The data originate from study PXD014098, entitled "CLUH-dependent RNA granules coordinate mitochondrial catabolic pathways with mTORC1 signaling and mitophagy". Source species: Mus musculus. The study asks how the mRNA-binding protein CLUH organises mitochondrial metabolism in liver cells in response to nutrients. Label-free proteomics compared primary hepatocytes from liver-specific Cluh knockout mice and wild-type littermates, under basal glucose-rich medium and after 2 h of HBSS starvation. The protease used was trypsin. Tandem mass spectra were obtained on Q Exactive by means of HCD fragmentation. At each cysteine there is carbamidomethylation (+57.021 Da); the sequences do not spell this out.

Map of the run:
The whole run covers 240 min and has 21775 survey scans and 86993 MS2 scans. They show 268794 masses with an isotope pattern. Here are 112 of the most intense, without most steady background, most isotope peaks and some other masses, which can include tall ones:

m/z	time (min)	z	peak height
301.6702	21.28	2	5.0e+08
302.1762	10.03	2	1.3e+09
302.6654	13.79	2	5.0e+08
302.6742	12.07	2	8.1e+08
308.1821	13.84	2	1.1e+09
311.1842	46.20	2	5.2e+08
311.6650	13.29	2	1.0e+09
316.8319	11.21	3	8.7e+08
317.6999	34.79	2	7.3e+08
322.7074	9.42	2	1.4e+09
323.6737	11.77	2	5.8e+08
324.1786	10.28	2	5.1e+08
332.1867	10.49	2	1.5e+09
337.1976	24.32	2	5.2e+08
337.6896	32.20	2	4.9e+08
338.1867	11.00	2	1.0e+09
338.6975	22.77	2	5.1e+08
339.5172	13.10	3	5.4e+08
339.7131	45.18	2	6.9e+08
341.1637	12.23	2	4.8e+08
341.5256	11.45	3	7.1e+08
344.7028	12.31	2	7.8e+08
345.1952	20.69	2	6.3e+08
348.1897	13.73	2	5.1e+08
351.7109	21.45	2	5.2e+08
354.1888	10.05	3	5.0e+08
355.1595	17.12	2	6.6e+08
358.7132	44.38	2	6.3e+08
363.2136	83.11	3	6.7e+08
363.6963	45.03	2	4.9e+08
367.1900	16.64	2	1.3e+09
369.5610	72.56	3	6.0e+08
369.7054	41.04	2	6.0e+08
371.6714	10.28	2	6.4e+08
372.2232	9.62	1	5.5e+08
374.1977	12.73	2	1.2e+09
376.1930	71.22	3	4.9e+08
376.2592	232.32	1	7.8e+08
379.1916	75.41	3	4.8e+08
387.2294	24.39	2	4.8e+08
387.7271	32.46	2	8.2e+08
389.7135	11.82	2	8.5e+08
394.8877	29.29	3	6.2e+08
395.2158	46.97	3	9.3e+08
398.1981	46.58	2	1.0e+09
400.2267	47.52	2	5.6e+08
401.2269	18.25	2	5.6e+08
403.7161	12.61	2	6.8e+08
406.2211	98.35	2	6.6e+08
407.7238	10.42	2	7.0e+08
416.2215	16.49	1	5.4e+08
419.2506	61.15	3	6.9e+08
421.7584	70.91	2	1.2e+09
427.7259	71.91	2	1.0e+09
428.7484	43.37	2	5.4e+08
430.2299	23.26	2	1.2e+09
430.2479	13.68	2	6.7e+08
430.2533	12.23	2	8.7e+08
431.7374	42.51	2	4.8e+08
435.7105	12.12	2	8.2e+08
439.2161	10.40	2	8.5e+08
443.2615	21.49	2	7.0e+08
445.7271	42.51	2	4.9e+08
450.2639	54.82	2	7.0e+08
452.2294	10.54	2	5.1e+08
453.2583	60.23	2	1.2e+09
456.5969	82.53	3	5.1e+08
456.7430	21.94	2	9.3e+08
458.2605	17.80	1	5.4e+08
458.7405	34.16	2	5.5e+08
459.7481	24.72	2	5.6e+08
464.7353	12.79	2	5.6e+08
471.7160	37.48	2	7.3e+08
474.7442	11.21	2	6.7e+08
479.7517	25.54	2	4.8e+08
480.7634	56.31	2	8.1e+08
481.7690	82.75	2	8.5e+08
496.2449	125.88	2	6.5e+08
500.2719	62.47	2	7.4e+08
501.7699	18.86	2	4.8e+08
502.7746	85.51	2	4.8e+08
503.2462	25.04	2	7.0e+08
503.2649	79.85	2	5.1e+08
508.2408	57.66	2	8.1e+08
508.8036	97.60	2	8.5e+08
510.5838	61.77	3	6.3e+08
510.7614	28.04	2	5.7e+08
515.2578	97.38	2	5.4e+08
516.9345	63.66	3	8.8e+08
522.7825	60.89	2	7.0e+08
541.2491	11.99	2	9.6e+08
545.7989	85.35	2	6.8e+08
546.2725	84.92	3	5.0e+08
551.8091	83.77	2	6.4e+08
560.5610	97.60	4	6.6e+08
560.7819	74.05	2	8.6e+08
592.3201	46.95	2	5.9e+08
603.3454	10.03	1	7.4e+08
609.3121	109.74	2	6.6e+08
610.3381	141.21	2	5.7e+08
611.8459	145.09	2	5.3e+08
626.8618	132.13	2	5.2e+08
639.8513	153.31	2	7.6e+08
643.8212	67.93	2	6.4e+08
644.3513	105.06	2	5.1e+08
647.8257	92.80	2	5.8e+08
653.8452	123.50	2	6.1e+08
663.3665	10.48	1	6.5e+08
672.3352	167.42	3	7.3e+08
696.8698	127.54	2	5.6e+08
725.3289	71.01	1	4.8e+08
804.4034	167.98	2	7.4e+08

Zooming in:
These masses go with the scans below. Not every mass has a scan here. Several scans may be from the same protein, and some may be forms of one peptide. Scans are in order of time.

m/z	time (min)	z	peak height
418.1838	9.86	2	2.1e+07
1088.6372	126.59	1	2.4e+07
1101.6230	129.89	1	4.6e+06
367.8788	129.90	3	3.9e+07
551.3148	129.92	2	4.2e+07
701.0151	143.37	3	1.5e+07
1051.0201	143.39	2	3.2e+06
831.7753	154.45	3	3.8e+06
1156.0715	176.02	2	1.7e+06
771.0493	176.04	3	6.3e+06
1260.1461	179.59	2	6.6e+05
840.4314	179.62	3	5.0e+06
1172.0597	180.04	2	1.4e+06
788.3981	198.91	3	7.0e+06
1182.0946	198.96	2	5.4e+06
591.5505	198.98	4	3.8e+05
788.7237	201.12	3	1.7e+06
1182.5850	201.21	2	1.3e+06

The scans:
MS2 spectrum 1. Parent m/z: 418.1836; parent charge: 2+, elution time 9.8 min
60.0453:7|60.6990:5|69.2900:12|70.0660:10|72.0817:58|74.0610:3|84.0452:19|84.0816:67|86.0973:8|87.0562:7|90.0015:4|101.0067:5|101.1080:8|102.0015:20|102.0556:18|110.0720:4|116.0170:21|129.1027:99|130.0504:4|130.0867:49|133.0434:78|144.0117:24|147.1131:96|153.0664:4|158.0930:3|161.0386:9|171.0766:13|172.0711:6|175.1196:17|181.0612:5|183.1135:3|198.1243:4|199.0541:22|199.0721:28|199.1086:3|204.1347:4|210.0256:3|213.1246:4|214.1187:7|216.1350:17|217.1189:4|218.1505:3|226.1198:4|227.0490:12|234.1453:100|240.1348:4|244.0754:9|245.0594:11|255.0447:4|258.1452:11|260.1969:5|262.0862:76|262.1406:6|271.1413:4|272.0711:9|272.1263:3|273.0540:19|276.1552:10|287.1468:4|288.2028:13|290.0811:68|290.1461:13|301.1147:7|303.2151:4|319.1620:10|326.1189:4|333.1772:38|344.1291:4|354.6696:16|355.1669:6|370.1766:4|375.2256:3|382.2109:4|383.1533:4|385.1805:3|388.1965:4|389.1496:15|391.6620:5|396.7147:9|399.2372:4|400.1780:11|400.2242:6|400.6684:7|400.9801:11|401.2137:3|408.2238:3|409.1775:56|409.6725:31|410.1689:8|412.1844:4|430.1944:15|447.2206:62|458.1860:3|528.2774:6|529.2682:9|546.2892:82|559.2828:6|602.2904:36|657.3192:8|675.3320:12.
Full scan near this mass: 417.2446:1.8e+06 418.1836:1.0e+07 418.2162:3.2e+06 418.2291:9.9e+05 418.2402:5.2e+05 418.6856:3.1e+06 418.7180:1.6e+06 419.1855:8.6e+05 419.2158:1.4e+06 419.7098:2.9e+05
Shortlist:
#1 CEVNGEK, probability 99%
What each peak is: 72.0817 immonium V | 84.0452 immonium E-H2O | 84.0816 immonium K-NH3 | 87.0562 immonium N | 101.1080 immonium K | 102.0556 immonium E | 129.1027 y_1-H2O | 130.0867 y_1-NH3 | 133.0434 a_1 | 147.1131 y_1 | 172.0711 int NG | 214.1187 int VN | 258.1452 y_2-H2O | 262.0862 a_2 | 271.1413 int VNG | 272.0711 b_2-H2O | 276.1552 y_2 | 290.0811 b_2 | 301.1147 int NGE | 333.1772 y_3 | 389.1496 b_3 | 409.1775 p-H2O(2+) | 409.6725 p-NH3(2+) | 430.1944 y_4-NH3 | 447.2206 y_4 | 528.2774 y_5-H2O | 529.2682 y_5-NH3 | 546.2892 y_5 | 657.3192 y_6-H2O | 675.3320 y_6

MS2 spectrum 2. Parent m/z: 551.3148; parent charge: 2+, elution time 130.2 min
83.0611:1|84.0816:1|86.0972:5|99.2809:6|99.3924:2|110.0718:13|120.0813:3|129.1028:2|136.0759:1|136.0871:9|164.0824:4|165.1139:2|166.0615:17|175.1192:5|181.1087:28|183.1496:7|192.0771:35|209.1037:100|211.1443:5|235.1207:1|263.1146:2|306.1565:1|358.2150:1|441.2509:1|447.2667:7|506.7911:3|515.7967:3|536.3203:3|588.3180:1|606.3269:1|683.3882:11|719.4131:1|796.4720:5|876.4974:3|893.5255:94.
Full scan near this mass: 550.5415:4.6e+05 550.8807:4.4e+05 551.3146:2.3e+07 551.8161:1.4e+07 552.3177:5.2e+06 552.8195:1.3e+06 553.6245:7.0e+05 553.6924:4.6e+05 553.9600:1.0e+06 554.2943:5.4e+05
Shortlist:
#1 AHPLFTFLR, probability 99%
What each peak is: 86.0972 immonium L/I | 110.0718 immonium H | 120.0813 immonium F | 175.1192 y_1 | 181.1087 a_2 | 183.1496 int PL-CO | 209.1037 b_2 | 211.1443 int PL | 235.1207 int HP | 306.1565 b_3 | 358.2150 int PLF | 447.2667 y_7(2+) | 506.7911 y_8-H2O(2+) | 515.7967 y_8(2+) | 536.3203 y_4 | 606.3269 int PLFTF | 683.3882 y_5 | 719.4131 int PLFTFL | 796.4720 y_6 | 876.4974 y_7-NH3 | 893.5255 y_7

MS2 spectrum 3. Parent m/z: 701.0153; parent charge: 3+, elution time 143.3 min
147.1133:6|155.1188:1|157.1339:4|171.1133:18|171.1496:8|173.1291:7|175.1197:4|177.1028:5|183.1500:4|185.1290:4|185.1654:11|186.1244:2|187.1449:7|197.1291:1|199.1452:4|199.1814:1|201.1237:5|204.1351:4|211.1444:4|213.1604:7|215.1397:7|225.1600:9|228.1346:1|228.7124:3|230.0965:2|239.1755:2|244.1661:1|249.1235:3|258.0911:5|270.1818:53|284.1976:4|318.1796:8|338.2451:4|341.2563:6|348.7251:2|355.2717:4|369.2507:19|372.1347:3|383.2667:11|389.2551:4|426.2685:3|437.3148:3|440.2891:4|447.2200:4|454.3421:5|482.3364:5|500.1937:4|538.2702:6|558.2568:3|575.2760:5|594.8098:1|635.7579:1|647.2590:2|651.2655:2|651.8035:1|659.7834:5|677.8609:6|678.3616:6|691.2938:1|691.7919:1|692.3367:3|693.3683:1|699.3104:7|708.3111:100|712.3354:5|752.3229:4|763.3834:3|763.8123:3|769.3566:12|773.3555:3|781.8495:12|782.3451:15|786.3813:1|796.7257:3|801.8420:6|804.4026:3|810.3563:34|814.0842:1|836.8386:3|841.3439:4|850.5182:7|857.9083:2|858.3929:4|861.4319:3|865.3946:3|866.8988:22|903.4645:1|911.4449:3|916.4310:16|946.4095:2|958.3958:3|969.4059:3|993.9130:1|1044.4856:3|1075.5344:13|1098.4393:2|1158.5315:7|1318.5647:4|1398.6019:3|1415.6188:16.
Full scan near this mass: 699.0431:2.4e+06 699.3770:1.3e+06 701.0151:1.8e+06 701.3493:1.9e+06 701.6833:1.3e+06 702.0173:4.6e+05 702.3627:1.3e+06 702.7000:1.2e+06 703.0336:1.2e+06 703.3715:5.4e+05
Shortlist:
#1 GLVVLGFPCNQFGHQENGK, probability 99%
What each peak is: 147.1133 y_1 | 171.1133 b_2 | 171.1496 int VV-CO | 185.1654 int LV-CO | 186.1244 y_2-H2O | 199.1452 int VV | 204.1351 y_2 | 213.1604 int LV | 230.0965 int PC-CO | 258.0911 int PC | 270.1818 b_3 | 318.1796 y_3 | 341.2563 a_4 | 369.2507 b_4 | 372.1347 int PCN | 447.2200 y_4 | 454.3421 a_5 | 482.3364 b_5 | 500.1937 int PCNQ | 558.2568 y_5-NH3 | 575.2760 y_5 | 647.2590 int PCNQF | 651.2655 y_11-NH3(2+) | 659.7834 y_11(2+) | 699.3104 y_12-H2O(2+) | 708.3111 y_12(2+) | 712.3354 y_6 | 769.3566 y_7 | 781.8495 y_13(2+) | 782.3451 y_13(2+) M+1 | 801.8420 y_14-NH3(2+) | 810.3563 y_14(2+) | 858.3929 y_15-NH3(2+) | 866.8988 y_15(2+) | 916.4310 y_8 | 1044.4856 y_9 | 1158.5315 y_10 | 1318.5647 y_11 | 1398.6019 y_12-NH3 | 1415.6188 y_12

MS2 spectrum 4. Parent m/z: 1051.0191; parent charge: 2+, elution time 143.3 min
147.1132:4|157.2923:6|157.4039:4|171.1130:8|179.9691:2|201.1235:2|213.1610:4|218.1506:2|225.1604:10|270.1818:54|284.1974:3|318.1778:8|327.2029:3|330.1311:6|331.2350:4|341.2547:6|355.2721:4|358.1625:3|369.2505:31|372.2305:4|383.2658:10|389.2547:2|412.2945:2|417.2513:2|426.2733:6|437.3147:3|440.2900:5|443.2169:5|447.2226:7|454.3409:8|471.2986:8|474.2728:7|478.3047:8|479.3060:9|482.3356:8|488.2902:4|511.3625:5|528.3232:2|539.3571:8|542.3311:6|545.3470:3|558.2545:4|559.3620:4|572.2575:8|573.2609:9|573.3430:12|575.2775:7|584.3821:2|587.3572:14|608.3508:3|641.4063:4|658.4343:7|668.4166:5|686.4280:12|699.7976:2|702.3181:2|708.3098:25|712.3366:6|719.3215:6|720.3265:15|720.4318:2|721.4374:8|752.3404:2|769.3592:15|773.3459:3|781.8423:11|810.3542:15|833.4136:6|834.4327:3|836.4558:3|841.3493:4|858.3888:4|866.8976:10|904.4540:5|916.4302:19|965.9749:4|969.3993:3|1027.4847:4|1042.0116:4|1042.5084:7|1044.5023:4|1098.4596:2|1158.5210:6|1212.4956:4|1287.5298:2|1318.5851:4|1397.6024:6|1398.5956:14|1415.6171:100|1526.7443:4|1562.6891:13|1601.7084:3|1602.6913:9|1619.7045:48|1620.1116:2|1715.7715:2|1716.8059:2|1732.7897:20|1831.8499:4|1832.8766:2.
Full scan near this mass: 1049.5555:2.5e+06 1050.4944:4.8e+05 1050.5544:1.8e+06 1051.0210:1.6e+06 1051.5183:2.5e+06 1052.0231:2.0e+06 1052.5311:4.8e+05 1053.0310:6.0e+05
The same neutral mass as scan 3, at another charge and at about the same time. Recurring here: scan 3's y_7, y_8, y_10, y_12, y_12(2+), y_13(2+), y_14(2+) and y_15(2+).
Shortlist:
#1 GLVVLGFPCNQFGHQENGK, probability 99%
What each peak is: 147.1132 y_1 | 171.1130 b_2 | 213.1610 int LV | 270.1818 b_3 | 318.1778 y_3 | 341.2547 a_4 | 369.2505 b_4 | 417.2513 int VLGF | 447.2226 y_4 | 454.3409 a_5 | 482.3356 b_5 | 511.3625 a_6 | 539.3571 b_6 | 558.2545 y_5-NH3 | 575.2775 y_5 | 658.4343 a_7 | 668.4166 b_7-H2O | 686.4280 b_7 | 699.7976 y_12-NH3(2+) | 708.3098 y_12(2+) | 712.3366 y_6 | 752.3404 y_7-NH3 | 769.3592 y_7 | 781.8423 y_13(2+) | 810.3542 y_14(2+) | 858.3888 y_15-NH3(2+) | 866.8976 y_15(2+) | 916.4302 y_8 | 965.9749 y_17(2+) | 1042.0116 p-H2O(2+) | 1042.5084 p-NH3(2+) | 1158.5210 y_10 | 1397.6024 y_12-H2O | 1398.5956 y_12-NH3 | 1415.6171 y_12 | 1526.7443 b_14 | 1562.6891 y_13 | 1601.7084 y_14-H2O | 1602.6913 y_14-NH3 | 1619.7045 y_14 | 1715.7715 y_15-NH3 | 1732.7897 y_15 | 1831.8499 y_16

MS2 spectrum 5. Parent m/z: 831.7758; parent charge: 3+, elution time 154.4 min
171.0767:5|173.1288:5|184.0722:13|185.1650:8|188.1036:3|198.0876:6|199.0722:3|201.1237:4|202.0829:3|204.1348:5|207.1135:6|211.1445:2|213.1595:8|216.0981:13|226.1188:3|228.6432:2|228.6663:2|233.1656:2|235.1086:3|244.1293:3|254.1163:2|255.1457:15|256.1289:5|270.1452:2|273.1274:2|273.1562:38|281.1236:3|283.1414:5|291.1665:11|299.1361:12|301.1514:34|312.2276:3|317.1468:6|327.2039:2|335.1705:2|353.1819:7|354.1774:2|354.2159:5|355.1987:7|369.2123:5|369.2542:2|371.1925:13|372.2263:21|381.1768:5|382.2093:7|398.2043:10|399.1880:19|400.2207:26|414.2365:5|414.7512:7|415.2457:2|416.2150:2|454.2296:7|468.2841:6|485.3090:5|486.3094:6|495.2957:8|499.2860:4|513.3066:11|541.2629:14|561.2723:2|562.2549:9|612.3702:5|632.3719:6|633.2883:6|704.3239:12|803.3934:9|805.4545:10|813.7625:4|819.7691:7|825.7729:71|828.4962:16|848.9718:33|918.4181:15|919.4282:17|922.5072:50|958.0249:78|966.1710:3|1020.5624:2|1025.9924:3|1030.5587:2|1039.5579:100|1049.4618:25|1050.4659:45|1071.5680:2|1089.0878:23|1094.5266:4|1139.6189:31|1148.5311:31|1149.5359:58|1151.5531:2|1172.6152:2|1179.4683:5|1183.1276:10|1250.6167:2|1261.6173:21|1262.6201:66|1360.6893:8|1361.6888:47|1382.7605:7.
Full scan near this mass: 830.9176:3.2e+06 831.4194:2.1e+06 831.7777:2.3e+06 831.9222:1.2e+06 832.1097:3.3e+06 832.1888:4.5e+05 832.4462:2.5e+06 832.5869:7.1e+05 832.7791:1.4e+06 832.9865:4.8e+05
Shortlist:
#1 QSTVYAFSARPLTGGEPVSLGSLR, probability 99%
What each peak is: 173.1288 int TV-CO | 188.1036 a_2 | 198.0876 b_2-H2O | 199.0722 b_2-NH3 | 201.1237 int TV | 207.1135 int YA-CO | 211.1445 int PL | 216.0981 b_2 | 235.1086 int YA | 299.1361 b_3-H2O | 317.1468 b_3 | 369.2123 int PLTG | 398.2043 b_4-H2O | 399.1880 b_4-NH3 | 414.7512 y_8(2+) | 416.2150 b_4 | 561.2723 b_5-H2O | 562.2549 b_5-NH3 | 632.3719 y_6 | 633.2883 b_6-NH3 | 805.4545 y_16(2+) | 825.7729 p-H2O(3+) | 828.4962 y_8 | 848.9718 y_17(2+) | 922.5072 y_18(2+) | 958.0249 y_19(2+) | 1030.5587 y_20-H2O(2+) | 1039.5579 y_20(2+) | 1089.0878 y_21(2+) | 1094.5266 b_10-NH3 | 1139.6189 y_22(2+) | 1183.1276 y_23(2+) | 1382.7605 y_14

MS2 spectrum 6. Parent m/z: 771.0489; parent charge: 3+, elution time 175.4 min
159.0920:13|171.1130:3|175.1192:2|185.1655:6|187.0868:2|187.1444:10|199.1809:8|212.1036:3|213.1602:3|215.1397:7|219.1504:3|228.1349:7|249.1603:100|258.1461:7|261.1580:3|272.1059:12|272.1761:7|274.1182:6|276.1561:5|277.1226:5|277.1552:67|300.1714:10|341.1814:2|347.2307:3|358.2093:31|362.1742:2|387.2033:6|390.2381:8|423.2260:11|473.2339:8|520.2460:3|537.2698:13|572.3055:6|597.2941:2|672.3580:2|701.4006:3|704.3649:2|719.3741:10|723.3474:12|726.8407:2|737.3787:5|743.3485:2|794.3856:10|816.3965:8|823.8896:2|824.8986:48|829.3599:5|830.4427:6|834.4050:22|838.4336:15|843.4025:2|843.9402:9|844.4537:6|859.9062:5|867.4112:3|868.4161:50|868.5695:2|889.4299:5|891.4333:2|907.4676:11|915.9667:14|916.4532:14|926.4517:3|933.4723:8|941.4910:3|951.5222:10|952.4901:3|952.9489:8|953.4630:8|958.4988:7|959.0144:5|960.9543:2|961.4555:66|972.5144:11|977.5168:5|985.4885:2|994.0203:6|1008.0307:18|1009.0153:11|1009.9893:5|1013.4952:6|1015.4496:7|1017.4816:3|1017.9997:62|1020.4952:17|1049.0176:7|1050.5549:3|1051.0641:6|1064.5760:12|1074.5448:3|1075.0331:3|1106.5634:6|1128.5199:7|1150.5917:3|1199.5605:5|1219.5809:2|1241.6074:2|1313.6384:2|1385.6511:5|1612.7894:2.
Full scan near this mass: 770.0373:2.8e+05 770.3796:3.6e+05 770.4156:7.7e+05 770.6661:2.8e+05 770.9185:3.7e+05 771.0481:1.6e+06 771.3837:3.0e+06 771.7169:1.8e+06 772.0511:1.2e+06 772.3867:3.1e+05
Shortlist:
#1 YIIWSPVCRNDIAWNFEK, probability 99%
What each peak is: 159.0920 immonium W | 249.1603 a_2 | 258.1461 y_2-H2O | 272.1761 int IW-CO | 274.1182 int WS | 276.1561 y_2 | 277.1552 b_2 | 300.1714 int IW | 362.1742 y_5(2+) | 387.2033 int IWS | 390.2381 b_3 | 423.2260 y_3 | 520.2460 y_4-NH3 | 537.2698 y_4 | 723.3474 y_5 | 726.8407 y_11(2+) | 794.3856 y_6 | 824.8986 y_13(2+) | 859.9062 y_14-NH3(2+) | 868.4161 y_14(2+) | 907.4676 y_7 | 952.9489 y_15-NH3(2+) | 961.4555 y_15(2+) | 1009.9893 b_16-NH3(2+) | 1017.9997 y_16(2+) | 1074.5448 y_17(2+)

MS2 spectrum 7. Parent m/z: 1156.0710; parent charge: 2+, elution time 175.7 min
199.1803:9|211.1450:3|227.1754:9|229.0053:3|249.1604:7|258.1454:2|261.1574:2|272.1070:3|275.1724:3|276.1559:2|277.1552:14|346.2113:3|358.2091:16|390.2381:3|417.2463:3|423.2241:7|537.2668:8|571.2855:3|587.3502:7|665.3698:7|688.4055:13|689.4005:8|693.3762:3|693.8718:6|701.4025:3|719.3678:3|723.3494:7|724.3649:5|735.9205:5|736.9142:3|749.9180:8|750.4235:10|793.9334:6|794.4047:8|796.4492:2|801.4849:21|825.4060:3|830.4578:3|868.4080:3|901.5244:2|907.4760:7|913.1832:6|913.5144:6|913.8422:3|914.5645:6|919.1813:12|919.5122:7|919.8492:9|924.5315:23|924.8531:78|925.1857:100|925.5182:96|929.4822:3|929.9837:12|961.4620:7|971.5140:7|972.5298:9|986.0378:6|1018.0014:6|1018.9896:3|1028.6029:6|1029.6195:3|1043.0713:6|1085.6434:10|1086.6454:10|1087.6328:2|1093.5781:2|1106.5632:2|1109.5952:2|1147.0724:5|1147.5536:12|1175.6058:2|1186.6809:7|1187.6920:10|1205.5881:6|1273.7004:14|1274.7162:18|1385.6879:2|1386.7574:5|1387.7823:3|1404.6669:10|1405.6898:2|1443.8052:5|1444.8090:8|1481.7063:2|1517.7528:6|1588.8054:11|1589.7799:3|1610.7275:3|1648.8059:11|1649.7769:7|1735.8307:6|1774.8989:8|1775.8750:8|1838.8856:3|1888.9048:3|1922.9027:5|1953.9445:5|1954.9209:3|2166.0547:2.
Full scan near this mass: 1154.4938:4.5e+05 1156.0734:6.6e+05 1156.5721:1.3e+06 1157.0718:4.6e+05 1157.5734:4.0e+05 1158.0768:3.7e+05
Same neutral mass as scan 6, at another charge and at about the same time. Recurring here: that scan's y_2, y_3, y_4, y_5, y_7, y_14(2+), y_15(2+) and y_16(2+).
Shortlist:
#1 YIIWSPVCRNDIAWNFEK, probability 99%
What each peak is: 249.1604 a_2 | 258.1454 y_2-H2O | 276.1559 y_2 | 277.1552 b_2 | 390.2381 b_3 | 423.2241 y_3 | 537.2668 y_4 | 723.3494 y_5 | 868.4080 y_14(2+) | 907.4760 y_7 | 961.4620 y_15(2+) | 1018.0014 y_16(2+) | 1147.0724 p-H2O(2+) | 1147.5536 p-NH3(2+) | 1175.6058 b_9 | 1404.6669 b_11 | 1517.7528 b_12 | 1588.8054 b_13 | 1648.8059 y_13 | 1735.8307 y_14 | 1774.8989 b_14 | 1888.9048 b_15

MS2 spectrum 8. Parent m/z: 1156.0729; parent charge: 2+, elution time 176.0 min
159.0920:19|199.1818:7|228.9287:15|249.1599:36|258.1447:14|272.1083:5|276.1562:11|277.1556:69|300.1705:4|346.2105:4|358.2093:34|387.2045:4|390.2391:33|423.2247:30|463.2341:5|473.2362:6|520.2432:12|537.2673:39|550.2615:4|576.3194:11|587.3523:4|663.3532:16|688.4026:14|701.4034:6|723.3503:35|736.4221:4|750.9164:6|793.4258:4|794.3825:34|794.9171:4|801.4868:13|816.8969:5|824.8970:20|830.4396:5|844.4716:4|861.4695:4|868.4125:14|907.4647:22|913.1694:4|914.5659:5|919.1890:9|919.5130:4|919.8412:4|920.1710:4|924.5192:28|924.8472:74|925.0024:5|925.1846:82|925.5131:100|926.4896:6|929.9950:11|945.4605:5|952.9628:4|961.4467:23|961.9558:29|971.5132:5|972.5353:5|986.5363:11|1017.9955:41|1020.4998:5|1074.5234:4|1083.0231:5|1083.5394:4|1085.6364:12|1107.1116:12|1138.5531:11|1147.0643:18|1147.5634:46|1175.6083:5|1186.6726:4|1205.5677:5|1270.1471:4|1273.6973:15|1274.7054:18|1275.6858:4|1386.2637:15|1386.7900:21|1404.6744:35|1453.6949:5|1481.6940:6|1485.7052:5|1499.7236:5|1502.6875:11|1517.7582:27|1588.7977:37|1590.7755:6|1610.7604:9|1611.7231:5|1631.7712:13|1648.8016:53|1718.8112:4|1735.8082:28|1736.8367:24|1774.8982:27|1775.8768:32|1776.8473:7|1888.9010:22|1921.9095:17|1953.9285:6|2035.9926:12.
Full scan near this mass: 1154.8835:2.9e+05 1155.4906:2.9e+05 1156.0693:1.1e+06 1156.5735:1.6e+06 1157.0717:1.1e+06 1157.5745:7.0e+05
The same precursor as scan 7 and at about the same time. Recurring here: that scan's y_4, y_5, y_7, y_13, y_14, y_14(2+), y_15(2+) and y_16(2+).
Shortlist:
#1 YIIWSPVCRNDIAWNFEK, probability 99%
What each peak is: 159.0920 immonium W | 249.1599 a_2 | 258.1447 y_2-H2O | 276.1562 y_2 | 277.1556 b_2 | 300.1705 int IW | 387.2045 int IWS | 390.2391 b_3 | 423.2247 y_3 | 520.2432 y_4-NH3 | 537.2673 y_4 | 576.3194 b_4 | 663.3532 b_5 | 723.3503 y_5 | 794.3825 y_6 | 824.8970 y_13(2+) | 868.4125 y_14(2+) | 907.4647 y_7 | 961.4467 y_15(2+) | 961.9558 y_15(2+) M+1 | 1017.9955 y_16(2+) | 1074.5234 y_17(2+) | 1083.0231 b_17(2+) | 1147.0643 p-H2O(2+) | 1147.5634 p-NH3(2+) | 1175.6083 b_9 | 1404.6744 b_11 | 1499.7236 b_12-H2O | 1517.7582 b_12 | 1588.7977 b_13 | 1631.7712 y_13-NH3 | 1648.8016 y_13 | 1718.8112 y_14-NH3 | 1735.8082 y_14 | 1774.8982 b_14 | 1888.9010 b_15 | 1921.9095 y_15 | 2035.9926 b_16

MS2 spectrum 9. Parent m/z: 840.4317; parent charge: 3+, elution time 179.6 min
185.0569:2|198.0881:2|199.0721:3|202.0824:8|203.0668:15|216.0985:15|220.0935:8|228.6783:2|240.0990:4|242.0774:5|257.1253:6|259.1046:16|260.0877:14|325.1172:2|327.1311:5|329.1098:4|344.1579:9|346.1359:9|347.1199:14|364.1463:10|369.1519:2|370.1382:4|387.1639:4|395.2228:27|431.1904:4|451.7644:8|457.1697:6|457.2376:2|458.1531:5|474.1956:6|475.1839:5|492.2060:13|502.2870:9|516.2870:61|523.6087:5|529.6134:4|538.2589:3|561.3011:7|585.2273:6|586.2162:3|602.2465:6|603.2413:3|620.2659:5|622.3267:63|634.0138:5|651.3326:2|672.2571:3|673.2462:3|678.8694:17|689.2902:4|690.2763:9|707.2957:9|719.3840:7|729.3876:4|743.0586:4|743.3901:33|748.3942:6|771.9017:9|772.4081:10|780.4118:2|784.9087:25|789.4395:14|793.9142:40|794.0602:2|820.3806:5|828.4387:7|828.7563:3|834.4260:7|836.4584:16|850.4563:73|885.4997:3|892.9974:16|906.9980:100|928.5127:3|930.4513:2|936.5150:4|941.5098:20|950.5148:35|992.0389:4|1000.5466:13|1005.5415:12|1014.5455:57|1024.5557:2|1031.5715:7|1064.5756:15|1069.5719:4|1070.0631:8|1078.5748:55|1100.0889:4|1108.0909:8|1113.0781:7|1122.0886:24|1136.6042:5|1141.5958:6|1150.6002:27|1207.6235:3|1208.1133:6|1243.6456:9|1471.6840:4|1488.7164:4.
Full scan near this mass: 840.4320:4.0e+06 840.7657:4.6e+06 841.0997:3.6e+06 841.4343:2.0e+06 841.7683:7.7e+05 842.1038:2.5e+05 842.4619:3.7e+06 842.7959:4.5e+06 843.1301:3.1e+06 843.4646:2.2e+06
Shortlist:
#1 RFRTIDIEPDIETLLSQQSGNS, probability 99%
What each peak is: 198.0881 int SQ-H2O | 202.0824 y_2-H2O | 203.0668 y_2-NH3 | 216.0985 int SQ | 220.0935 y_2 | 257.1253 int QQ | 259.1046 y_3-H2O | 260.0877 y_3-NH3 | 344.1579 int SQQ | 346.1359 y_4-H2O | 347.1199 y_4-NH3 | 364.1463 y_4 | 387.1639 int QSGN | 395.2228 b_6(2+) | 431.1904 int SQQS | 451.7644 b_7(2+) | 474.1956 y_5-H2O | 475.1839 y_5-NH3 | 492.2060 y_5 | 516.2870 b_8(2+) | 603.2413 y_6-NH3 | 620.2659 y_6 | 622.3267 b_10(2+) | 678.8694 b_11(2+) | 689.2902 y_7-H2O | 690.2763 y_7-NH3 | 707.2957 y_7 | 743.3901 b_12(2+) | 772.4081 b_6-NH3 | 784.9087 b_13-H2O(2+) | 789.4395 b_6 | 793.9142 b_13(2+) | 820.3806 y_8 | 834.4260 p-H2O(3+) | 850.4563 b_14(2+) | 885.4997 b_7-NH3 | 906.9980 b_15(2+) | 941.5098 b_16-H2O(2+) | 950.5148 b_16(2+) | 1005.5415 b_17-H2O(2+) | 1014.5455 b_17(2+) | 1031.5715 b_8 | 1069.5719 b_18-H2O(2+) | 1070.0631 b_18-NH3(2+) | 1078.5748 b_18(2+) | 1113.0781 b_19-H2O(2+) | 1122.0886 b_19(2+) | 1141.5958 b_20-H2O(2+) | 1150.6002 b_20(2+) | 1207.6235 b_21(2+) | 1243.6456 b_10 | 1471.6840 y_14-NH3 | 1488.7164 y_14

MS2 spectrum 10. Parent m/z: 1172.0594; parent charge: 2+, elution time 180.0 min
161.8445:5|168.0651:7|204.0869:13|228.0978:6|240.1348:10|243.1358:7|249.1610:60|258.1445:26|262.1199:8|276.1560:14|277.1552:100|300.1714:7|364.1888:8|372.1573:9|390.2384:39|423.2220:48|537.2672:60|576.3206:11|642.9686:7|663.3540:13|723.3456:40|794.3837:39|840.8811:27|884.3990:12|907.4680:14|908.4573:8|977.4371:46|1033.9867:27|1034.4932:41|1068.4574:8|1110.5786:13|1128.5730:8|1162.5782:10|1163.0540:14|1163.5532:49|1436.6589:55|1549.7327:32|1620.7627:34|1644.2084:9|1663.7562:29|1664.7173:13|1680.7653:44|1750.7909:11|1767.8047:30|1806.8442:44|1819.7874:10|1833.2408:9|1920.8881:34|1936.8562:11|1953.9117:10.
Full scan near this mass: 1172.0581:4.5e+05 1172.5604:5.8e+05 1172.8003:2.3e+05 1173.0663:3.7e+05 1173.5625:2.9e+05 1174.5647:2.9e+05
Shortlist: no confident match

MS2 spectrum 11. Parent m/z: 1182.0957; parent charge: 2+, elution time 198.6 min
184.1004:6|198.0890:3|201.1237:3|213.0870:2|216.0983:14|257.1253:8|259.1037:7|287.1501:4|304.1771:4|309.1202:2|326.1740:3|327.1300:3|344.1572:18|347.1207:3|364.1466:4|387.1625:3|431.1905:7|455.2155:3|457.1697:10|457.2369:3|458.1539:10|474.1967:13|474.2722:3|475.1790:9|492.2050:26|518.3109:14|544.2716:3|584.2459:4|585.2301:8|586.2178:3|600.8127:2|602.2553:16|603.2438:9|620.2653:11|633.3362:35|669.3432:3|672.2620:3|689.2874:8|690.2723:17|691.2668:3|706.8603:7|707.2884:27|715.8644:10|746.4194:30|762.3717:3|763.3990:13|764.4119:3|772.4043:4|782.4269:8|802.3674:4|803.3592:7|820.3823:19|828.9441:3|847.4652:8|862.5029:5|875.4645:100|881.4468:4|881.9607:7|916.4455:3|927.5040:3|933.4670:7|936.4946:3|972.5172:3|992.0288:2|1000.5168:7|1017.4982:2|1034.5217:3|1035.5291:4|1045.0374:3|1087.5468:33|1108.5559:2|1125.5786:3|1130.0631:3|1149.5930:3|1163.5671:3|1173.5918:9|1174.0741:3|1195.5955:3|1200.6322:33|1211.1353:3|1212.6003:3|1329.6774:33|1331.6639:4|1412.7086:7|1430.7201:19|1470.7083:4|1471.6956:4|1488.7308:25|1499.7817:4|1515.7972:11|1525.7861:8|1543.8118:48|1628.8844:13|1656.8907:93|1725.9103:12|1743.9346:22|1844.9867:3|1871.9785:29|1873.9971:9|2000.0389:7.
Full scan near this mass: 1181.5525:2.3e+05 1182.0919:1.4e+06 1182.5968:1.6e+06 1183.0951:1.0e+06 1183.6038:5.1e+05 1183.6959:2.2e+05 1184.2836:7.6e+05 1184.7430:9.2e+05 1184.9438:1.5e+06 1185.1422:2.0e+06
Compared with scan 9, this peptide measures about 156.10 Da lighter. Shared peaks include that scan's y_4, y_5, y_6, y_7, y_8 and y_14. Moved by the same mass, divided by the ion's charge: that scan's b_6 to 633.3362 (b_5 here), b_8 to 875.4645 (b_7 here), b_10 to 1087.5468 (b_9 here), b_11(2+) to 600.8127 (b_10(2+) here), b_13(2+) to 715.8644 (b_12(2+) here).
Shortlist:
#1 FRTIDIEPDIETLLSQQSGNS, probability 99%
What each peak is: 198.0890 int SQ-H2O | 201.1237 int LS | 213.0870 int PD | 216.0983 int SQ | 257.1253 int QQ | 259.1037 y_3-H2O | 287.1501 b_2-NH3 | 304.1771 b_2 | 326.1740 int PDI | 344.1572 int SQQ | 347.1207 y_4-NH3 | 364.1466 y_4 | 387.1625 int QSGN | 431.1905 int SQQS | 455.2155 int DIEP | 474.1967 y_5-H2O | 475.1790 y_5-NH3 | 492.2050 y_5 | 518.3109 b_4 | 600.8127 b_10(2+) | 602.2553 y_6-H2O | 603.2438 y_6-NH3 | 620.2653 y_6 | 633.3362 b_5 | 669.3432 int PDIETL | 689.2874 y_7-H2O | 690.2723 y_7-NH3 | 706.8603 b_12-H2O(2+) | 707.2884 y_7 | 715.8644 b_12(2+) | 746.4194 b_6 | 763.3990 b_13-H2O(2+) | 772.4043 b_13(2+) | 802.3674 y_8-H2O | 803.3592 y_8-NH3 | 820.3823 y_8 | 828.9441 b_14(2+) | 847.4652 a_7 | 875.4645 b_7 | 916.4455 y_9-NH3 | 933.4670 y_9 | 936.4946 b_16(2+) | 972.5172 b_8 | 1000.5168 b_17(2+) | 1017.4982 y_10-NH3 | 1034.5217 y_10 | 1035.5291 b_18-NH3(2+) | 1087.5468 b_9 | 1108.5559 y_20(2+) | 1163.5671 y_11 | 1173.5918 p-NH3(2+) | 1200.6322 b_10 | 1329.6774 b_11 | 1412.7086 b_12-H2O | 1430.7201 b_12 | 1470.7083 y_14-H2O | 1471.6956 y_14-NH3 | 1488.7308 y_14 | 1525.7861 b_13-H2O | 1543.8118 b_13 | 1628.8844 a_14 | 1656.8907 b_14 | 1725.9103 b_15-H2O | 1743.9346 b_15 | 1871.9785 b_16 | 2000.0389 b_17

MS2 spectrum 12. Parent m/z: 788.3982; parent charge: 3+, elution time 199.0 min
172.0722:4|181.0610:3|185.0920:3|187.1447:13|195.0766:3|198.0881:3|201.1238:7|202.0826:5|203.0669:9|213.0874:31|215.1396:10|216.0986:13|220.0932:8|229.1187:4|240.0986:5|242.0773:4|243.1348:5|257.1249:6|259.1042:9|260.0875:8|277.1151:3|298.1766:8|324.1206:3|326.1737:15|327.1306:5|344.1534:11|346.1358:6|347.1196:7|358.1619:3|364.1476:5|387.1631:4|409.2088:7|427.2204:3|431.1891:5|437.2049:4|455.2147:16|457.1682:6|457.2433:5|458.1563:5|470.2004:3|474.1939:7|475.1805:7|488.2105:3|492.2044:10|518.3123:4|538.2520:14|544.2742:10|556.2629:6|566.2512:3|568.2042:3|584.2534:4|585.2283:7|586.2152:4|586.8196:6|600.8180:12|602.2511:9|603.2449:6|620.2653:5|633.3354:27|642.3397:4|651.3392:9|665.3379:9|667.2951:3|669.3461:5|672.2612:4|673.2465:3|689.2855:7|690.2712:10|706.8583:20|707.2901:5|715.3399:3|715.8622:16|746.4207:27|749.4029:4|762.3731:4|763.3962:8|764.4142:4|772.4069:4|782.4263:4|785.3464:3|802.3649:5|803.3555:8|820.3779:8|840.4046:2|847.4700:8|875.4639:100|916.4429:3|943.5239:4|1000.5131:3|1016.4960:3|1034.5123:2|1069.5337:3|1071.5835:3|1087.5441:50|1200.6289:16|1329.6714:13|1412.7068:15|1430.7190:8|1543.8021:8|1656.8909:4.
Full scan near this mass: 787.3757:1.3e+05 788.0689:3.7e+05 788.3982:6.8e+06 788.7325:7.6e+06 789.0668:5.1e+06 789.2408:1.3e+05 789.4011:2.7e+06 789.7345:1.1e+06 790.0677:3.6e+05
Same neutral mass as scan 11, at another charge and at about the same time. Shared peaks include scan 11's b_14, b_17(2+), y_4, y_5, y_6, y_7, y_8 and y_10.
Shortlist:
#1 FRTIDIEPDIETLLSQQSGNS, probability 99%
What each peak is: 172.0722 int GN | 185.0920 int PD-CO | 187.1447 int TI-CO | 198.0881 int SQ-H2O | 201.1238 int LS | 202.0826 y_2-H2O | 203.0669 y_2-NH3 | 213.0874 int PD | 215.1396 int TI | 216.0986 int SQ | 220.0932 y_2 | 229.1187 int ID | 243.1348 int IE | 257.1249 int QQ | 259.1042 y_3-H2O | 260.0875 y_3-NH3 | 277.1151 y_3 | 326.1737 int PDI | 346.1358 y_4-H2O | 347.1196 y_4-NH3 | 358.1619 int DIE | 364.1476 y_4 | 387.1631 int QSGN | 431.1891 int SQQS | 455.2147 int DIEP | 457.2433 int LSQQ | 474.1939 y_5-H2O | 475.1805 y_5-NH3 | 492.2044 y_5 | 518.3123 b_4 | 544.2742 b_9(2+) | 556.2629 int PDIET | 600.8180 b_10(2+) | 602.2511 y_6-H2O | 620.2653 y_6 | 633.3354 b_5 | 665.3379 b_11(2+) | 669.3461 int PDIETL | 689.2855 y_7-H2O | 690.2712 y_7-NH3 | 706.8583 b_12-H2O(2+) | 707.2901 y_7 | 715.8622 b_12(2+) | 746.4207 b_6 | 763.3962 b_13-H2O(2+) | 772.4069 b_13(2+) | 802.3649 y_8-H2O | 803.3555 y_8-NH3 | 820.3779 y_8 | 847.4700 a_7 | 875.4639 b_7 | 916.4429 y_9-NH3 | 1000.5131 b_17(2+) | 1016.4960 y_10-H2O | 1034.5123 y_10 | 1069.5337 b_9-H2O | 1087.5441 b_9 | 1200.6289 b_10 | 1329.6714 b_11 | 1412.7068 b_12-H2O | 1430.7190 b_12 | 1543.8021 b_13 | 1656.8909 b_14

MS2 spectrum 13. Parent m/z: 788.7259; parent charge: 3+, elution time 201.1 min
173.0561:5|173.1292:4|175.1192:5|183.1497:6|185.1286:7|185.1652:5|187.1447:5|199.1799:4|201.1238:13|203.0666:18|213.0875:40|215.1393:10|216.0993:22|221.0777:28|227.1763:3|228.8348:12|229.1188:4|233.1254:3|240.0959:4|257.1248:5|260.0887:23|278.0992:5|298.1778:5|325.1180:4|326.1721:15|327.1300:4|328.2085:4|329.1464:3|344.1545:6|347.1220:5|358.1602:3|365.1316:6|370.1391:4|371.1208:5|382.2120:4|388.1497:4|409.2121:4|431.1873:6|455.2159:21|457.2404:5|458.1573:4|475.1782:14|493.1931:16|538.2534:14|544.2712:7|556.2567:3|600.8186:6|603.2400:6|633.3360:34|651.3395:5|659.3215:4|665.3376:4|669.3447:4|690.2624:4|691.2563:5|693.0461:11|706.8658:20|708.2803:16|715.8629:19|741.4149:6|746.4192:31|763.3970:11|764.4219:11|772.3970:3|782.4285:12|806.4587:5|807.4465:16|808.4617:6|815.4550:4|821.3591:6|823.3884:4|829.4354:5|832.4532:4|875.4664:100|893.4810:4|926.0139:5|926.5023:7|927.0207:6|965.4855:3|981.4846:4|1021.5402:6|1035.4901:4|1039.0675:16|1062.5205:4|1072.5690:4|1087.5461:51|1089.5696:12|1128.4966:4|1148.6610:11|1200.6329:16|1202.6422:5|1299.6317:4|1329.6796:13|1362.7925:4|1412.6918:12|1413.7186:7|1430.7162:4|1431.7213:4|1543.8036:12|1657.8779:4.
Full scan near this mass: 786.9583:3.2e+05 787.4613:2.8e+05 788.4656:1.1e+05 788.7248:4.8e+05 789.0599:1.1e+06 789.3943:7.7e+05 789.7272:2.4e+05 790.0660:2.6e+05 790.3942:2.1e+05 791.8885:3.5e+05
Against scan 11, this peptide measures about 0.98 Da heavier. Recurring here: scan 11's b_9, b_10, b_10(2+), b_11, b_12, b_12(2+), b_13 and b_13(2+). Shifted by that mass: scan 11's y_4 to 365.1316, y_5 to 493.1931, y_7 to 708.2803, y_8 to 821.3591, y_10 to 1035.4901.
Shortlist:
#1 FRTIDIEPDIETLLSQQSGN(+0.98)S, probability 98%
What each peak is: 173.0561 int GN(+0.98) | 173.1292 int LS-CO | 187.1447 int TI-CO | 199.1799 int LL-CO | 201.1238 int LS | 203.0666 y_2-H2O | 213.0875 int PD | 215.1393 int TI | 216.0993 int SQ | 221.0777 y_2 | 227.1763 int LL | 229.1188 int ID | 257.1248 int QQ | 260.0887 y_3-H2O | 278.0992 y_3 | 326.1721 int PDI | 344.1545 int SQQ | 347.1220 y_4-H2O | 358.1602 int DIE | 365.1316 y_4 | 388.1497 int QSGN(+0.98) | 431.1873 int SQQS | 455.2159 int DIEP | 457.2404 int LSQQ | 475.1782 y_5-H2O | 493.1931 y_5 | 544.2712 b_9(2+) | 600.8186 b_10(2+) | 603.2400 y_6-H2O | 633.3360 b_5 | 665.3376 b_11(2+) | 669.3447 int PDIETL | 690.2624 y_7-H2O | 691.2563 y_7-NH3 | 706.8658 b_12-H2O(2+) | 708.2803 y_7 | 715.8629 b_12(2+) | 746.4192 b_6 | 763.3970 b_13-H2O(2+) | 772.3970 b_13(2+) | 821.3591 y_8 | 875.4664 b_7 | 1035.4901 y_10 | 1087.5461 b_9 | 1200.6329 b_10 | 1329.6796 b_11 | 1412.6918 b_12-H2O | 1430.7162 b_12 | 1431.7213 b_12 M+1 | 1543.8036 b_13

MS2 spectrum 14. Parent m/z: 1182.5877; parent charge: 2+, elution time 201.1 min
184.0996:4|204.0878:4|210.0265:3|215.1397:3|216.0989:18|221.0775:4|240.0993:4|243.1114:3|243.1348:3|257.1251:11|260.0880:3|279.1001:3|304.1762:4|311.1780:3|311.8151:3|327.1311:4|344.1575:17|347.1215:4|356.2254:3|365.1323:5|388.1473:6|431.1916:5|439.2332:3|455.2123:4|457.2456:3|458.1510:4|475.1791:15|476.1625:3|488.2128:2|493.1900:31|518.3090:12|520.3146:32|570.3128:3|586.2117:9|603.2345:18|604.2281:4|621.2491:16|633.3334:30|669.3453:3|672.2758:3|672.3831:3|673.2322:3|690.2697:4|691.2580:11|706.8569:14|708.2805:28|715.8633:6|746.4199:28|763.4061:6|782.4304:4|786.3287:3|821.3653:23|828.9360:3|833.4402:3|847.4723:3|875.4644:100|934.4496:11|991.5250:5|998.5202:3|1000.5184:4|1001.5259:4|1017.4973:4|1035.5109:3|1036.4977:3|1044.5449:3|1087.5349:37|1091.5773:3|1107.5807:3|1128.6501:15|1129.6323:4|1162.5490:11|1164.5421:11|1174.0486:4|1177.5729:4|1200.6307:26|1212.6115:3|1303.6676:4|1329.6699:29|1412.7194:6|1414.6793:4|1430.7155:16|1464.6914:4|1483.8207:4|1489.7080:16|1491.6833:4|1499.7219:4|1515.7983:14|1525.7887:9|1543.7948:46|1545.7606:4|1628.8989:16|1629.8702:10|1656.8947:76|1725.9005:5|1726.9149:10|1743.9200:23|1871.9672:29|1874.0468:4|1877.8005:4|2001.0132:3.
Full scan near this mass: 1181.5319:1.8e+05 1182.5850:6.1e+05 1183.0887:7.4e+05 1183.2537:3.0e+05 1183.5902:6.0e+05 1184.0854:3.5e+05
The same neutral mass as scan 13, in a different charge state and at about the same time. Recurring here: that scan's b_12, b_12(2+), b_13, y_2, y_4, y_5, y_7 and y_8.
Shortlist:
#1 FRTIDIEPDIETLLSQQSGN(+0.98)S, probability 95%
What each peak is: 215.1397 int TI | 216.0989 int SQ | 221.0775 y_2 | 243.1348 int IE | 257.1251 int QQ | 260.0880 y_3-H2O | 304.1762 b_2 | 344.1575 int SQQ | 347.1215 y_4-H2O | 365.1323 y_4 | 388.1473 int QSGN(+0.98) | 431.1916 int SQQS | 455.2123 int DIEP | 475.1791 y_5-H2O | 476.1625 y_5-NH3 | 493.1900 y_5 | 518.3090 b_4 | 603.2345 y_6-H2O | 604.2281 y_6-NH3 | 621.2491 y_6 | 633.3334 b_5 | 669.3453 int PDIETL | 690.2697 y_7-H2O | 691.2580 y_7-NH3 | 706.8569 b_12-H2O(2+) | 708.2805 y_7 | 715.8633 b_12(2+) | 746.4199 b_6 | 763.4061 b_13-H2O(2+) | 821.3653 y_8 | 847.4723 a_7 | 875.4644 b_7 | 934.4496 y_9 | 991.5250 b_17-H2O(2+) | 1000.5184 b_17(2+) | 1017.4973 y_10-H2O | 1087.5349 b_9 | 1164.5421 y_11 | 1200.6307 b_10 | 1329.6699 b_11 | 1412.7194 b_12-H2O | 1430.7155 b_12 | 1489.7080 y_14 | 1525.7887 b_13-H2O | 1543.7948 b_13 | 1628.8989 a_14 | 1656.8947 b_14 | 1725.9005 b_15-H2O | 1743.9200 b_15 | 1871.9672 b_16

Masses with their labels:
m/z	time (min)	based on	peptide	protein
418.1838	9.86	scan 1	CEVNGEK	Gpx1
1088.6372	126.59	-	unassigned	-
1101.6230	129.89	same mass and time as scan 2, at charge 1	AHPLFTFLR	Gpx1
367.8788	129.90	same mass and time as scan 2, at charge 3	AHPLFTFLR	Gpx1
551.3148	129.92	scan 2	AHPLFTFLR	Gpx1
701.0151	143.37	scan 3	GLVVLGFPCNQFGHQENGK	Gpx1
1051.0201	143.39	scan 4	GLVVLGFPCNQFGHQENGK	Gpx1
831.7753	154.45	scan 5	QSTVYAFSARPLTGGEPVSLGSLR	Gpx1
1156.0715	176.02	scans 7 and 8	YIIWSPVCRNDIAWNFEK	Gpx1
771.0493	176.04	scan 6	YIIWSPVCRNDIAWNFEK	Gpx1
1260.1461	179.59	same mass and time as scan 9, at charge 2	RFRTIDIEPDIETLLSQQSGNS	Gpx1
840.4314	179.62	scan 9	RFRTIDIEPDIETLLSQQSGNS	Gpx1
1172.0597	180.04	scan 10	unassigned	-
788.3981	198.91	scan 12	FRTIDIEPDIETLLSQQSGNS	Gpx1
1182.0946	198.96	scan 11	FRTIDIEPDIETLLSQQSGNS	Gpx1
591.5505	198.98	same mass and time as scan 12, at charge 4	FRTIDIEPDIETLLSQQSGNS	Gpx1
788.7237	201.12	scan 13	FRTIDIEPDIETLLSQQSGN(+0.98)S	Gpx1
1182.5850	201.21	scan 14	FRTIDIEPDIETLLSQQSGN(+0.98)S	Gpx1

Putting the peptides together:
- Scans 1, 2, 3, 4, 5, 6, 7, 8, 9, 11, 12, 13 and 14: 7 peptides of Glutathione peroxidase 1 (Gpx1, P11352). These scans cover residues 11-34, 68-86, 113-128, 147-164 and 180-201 of its 201 residues.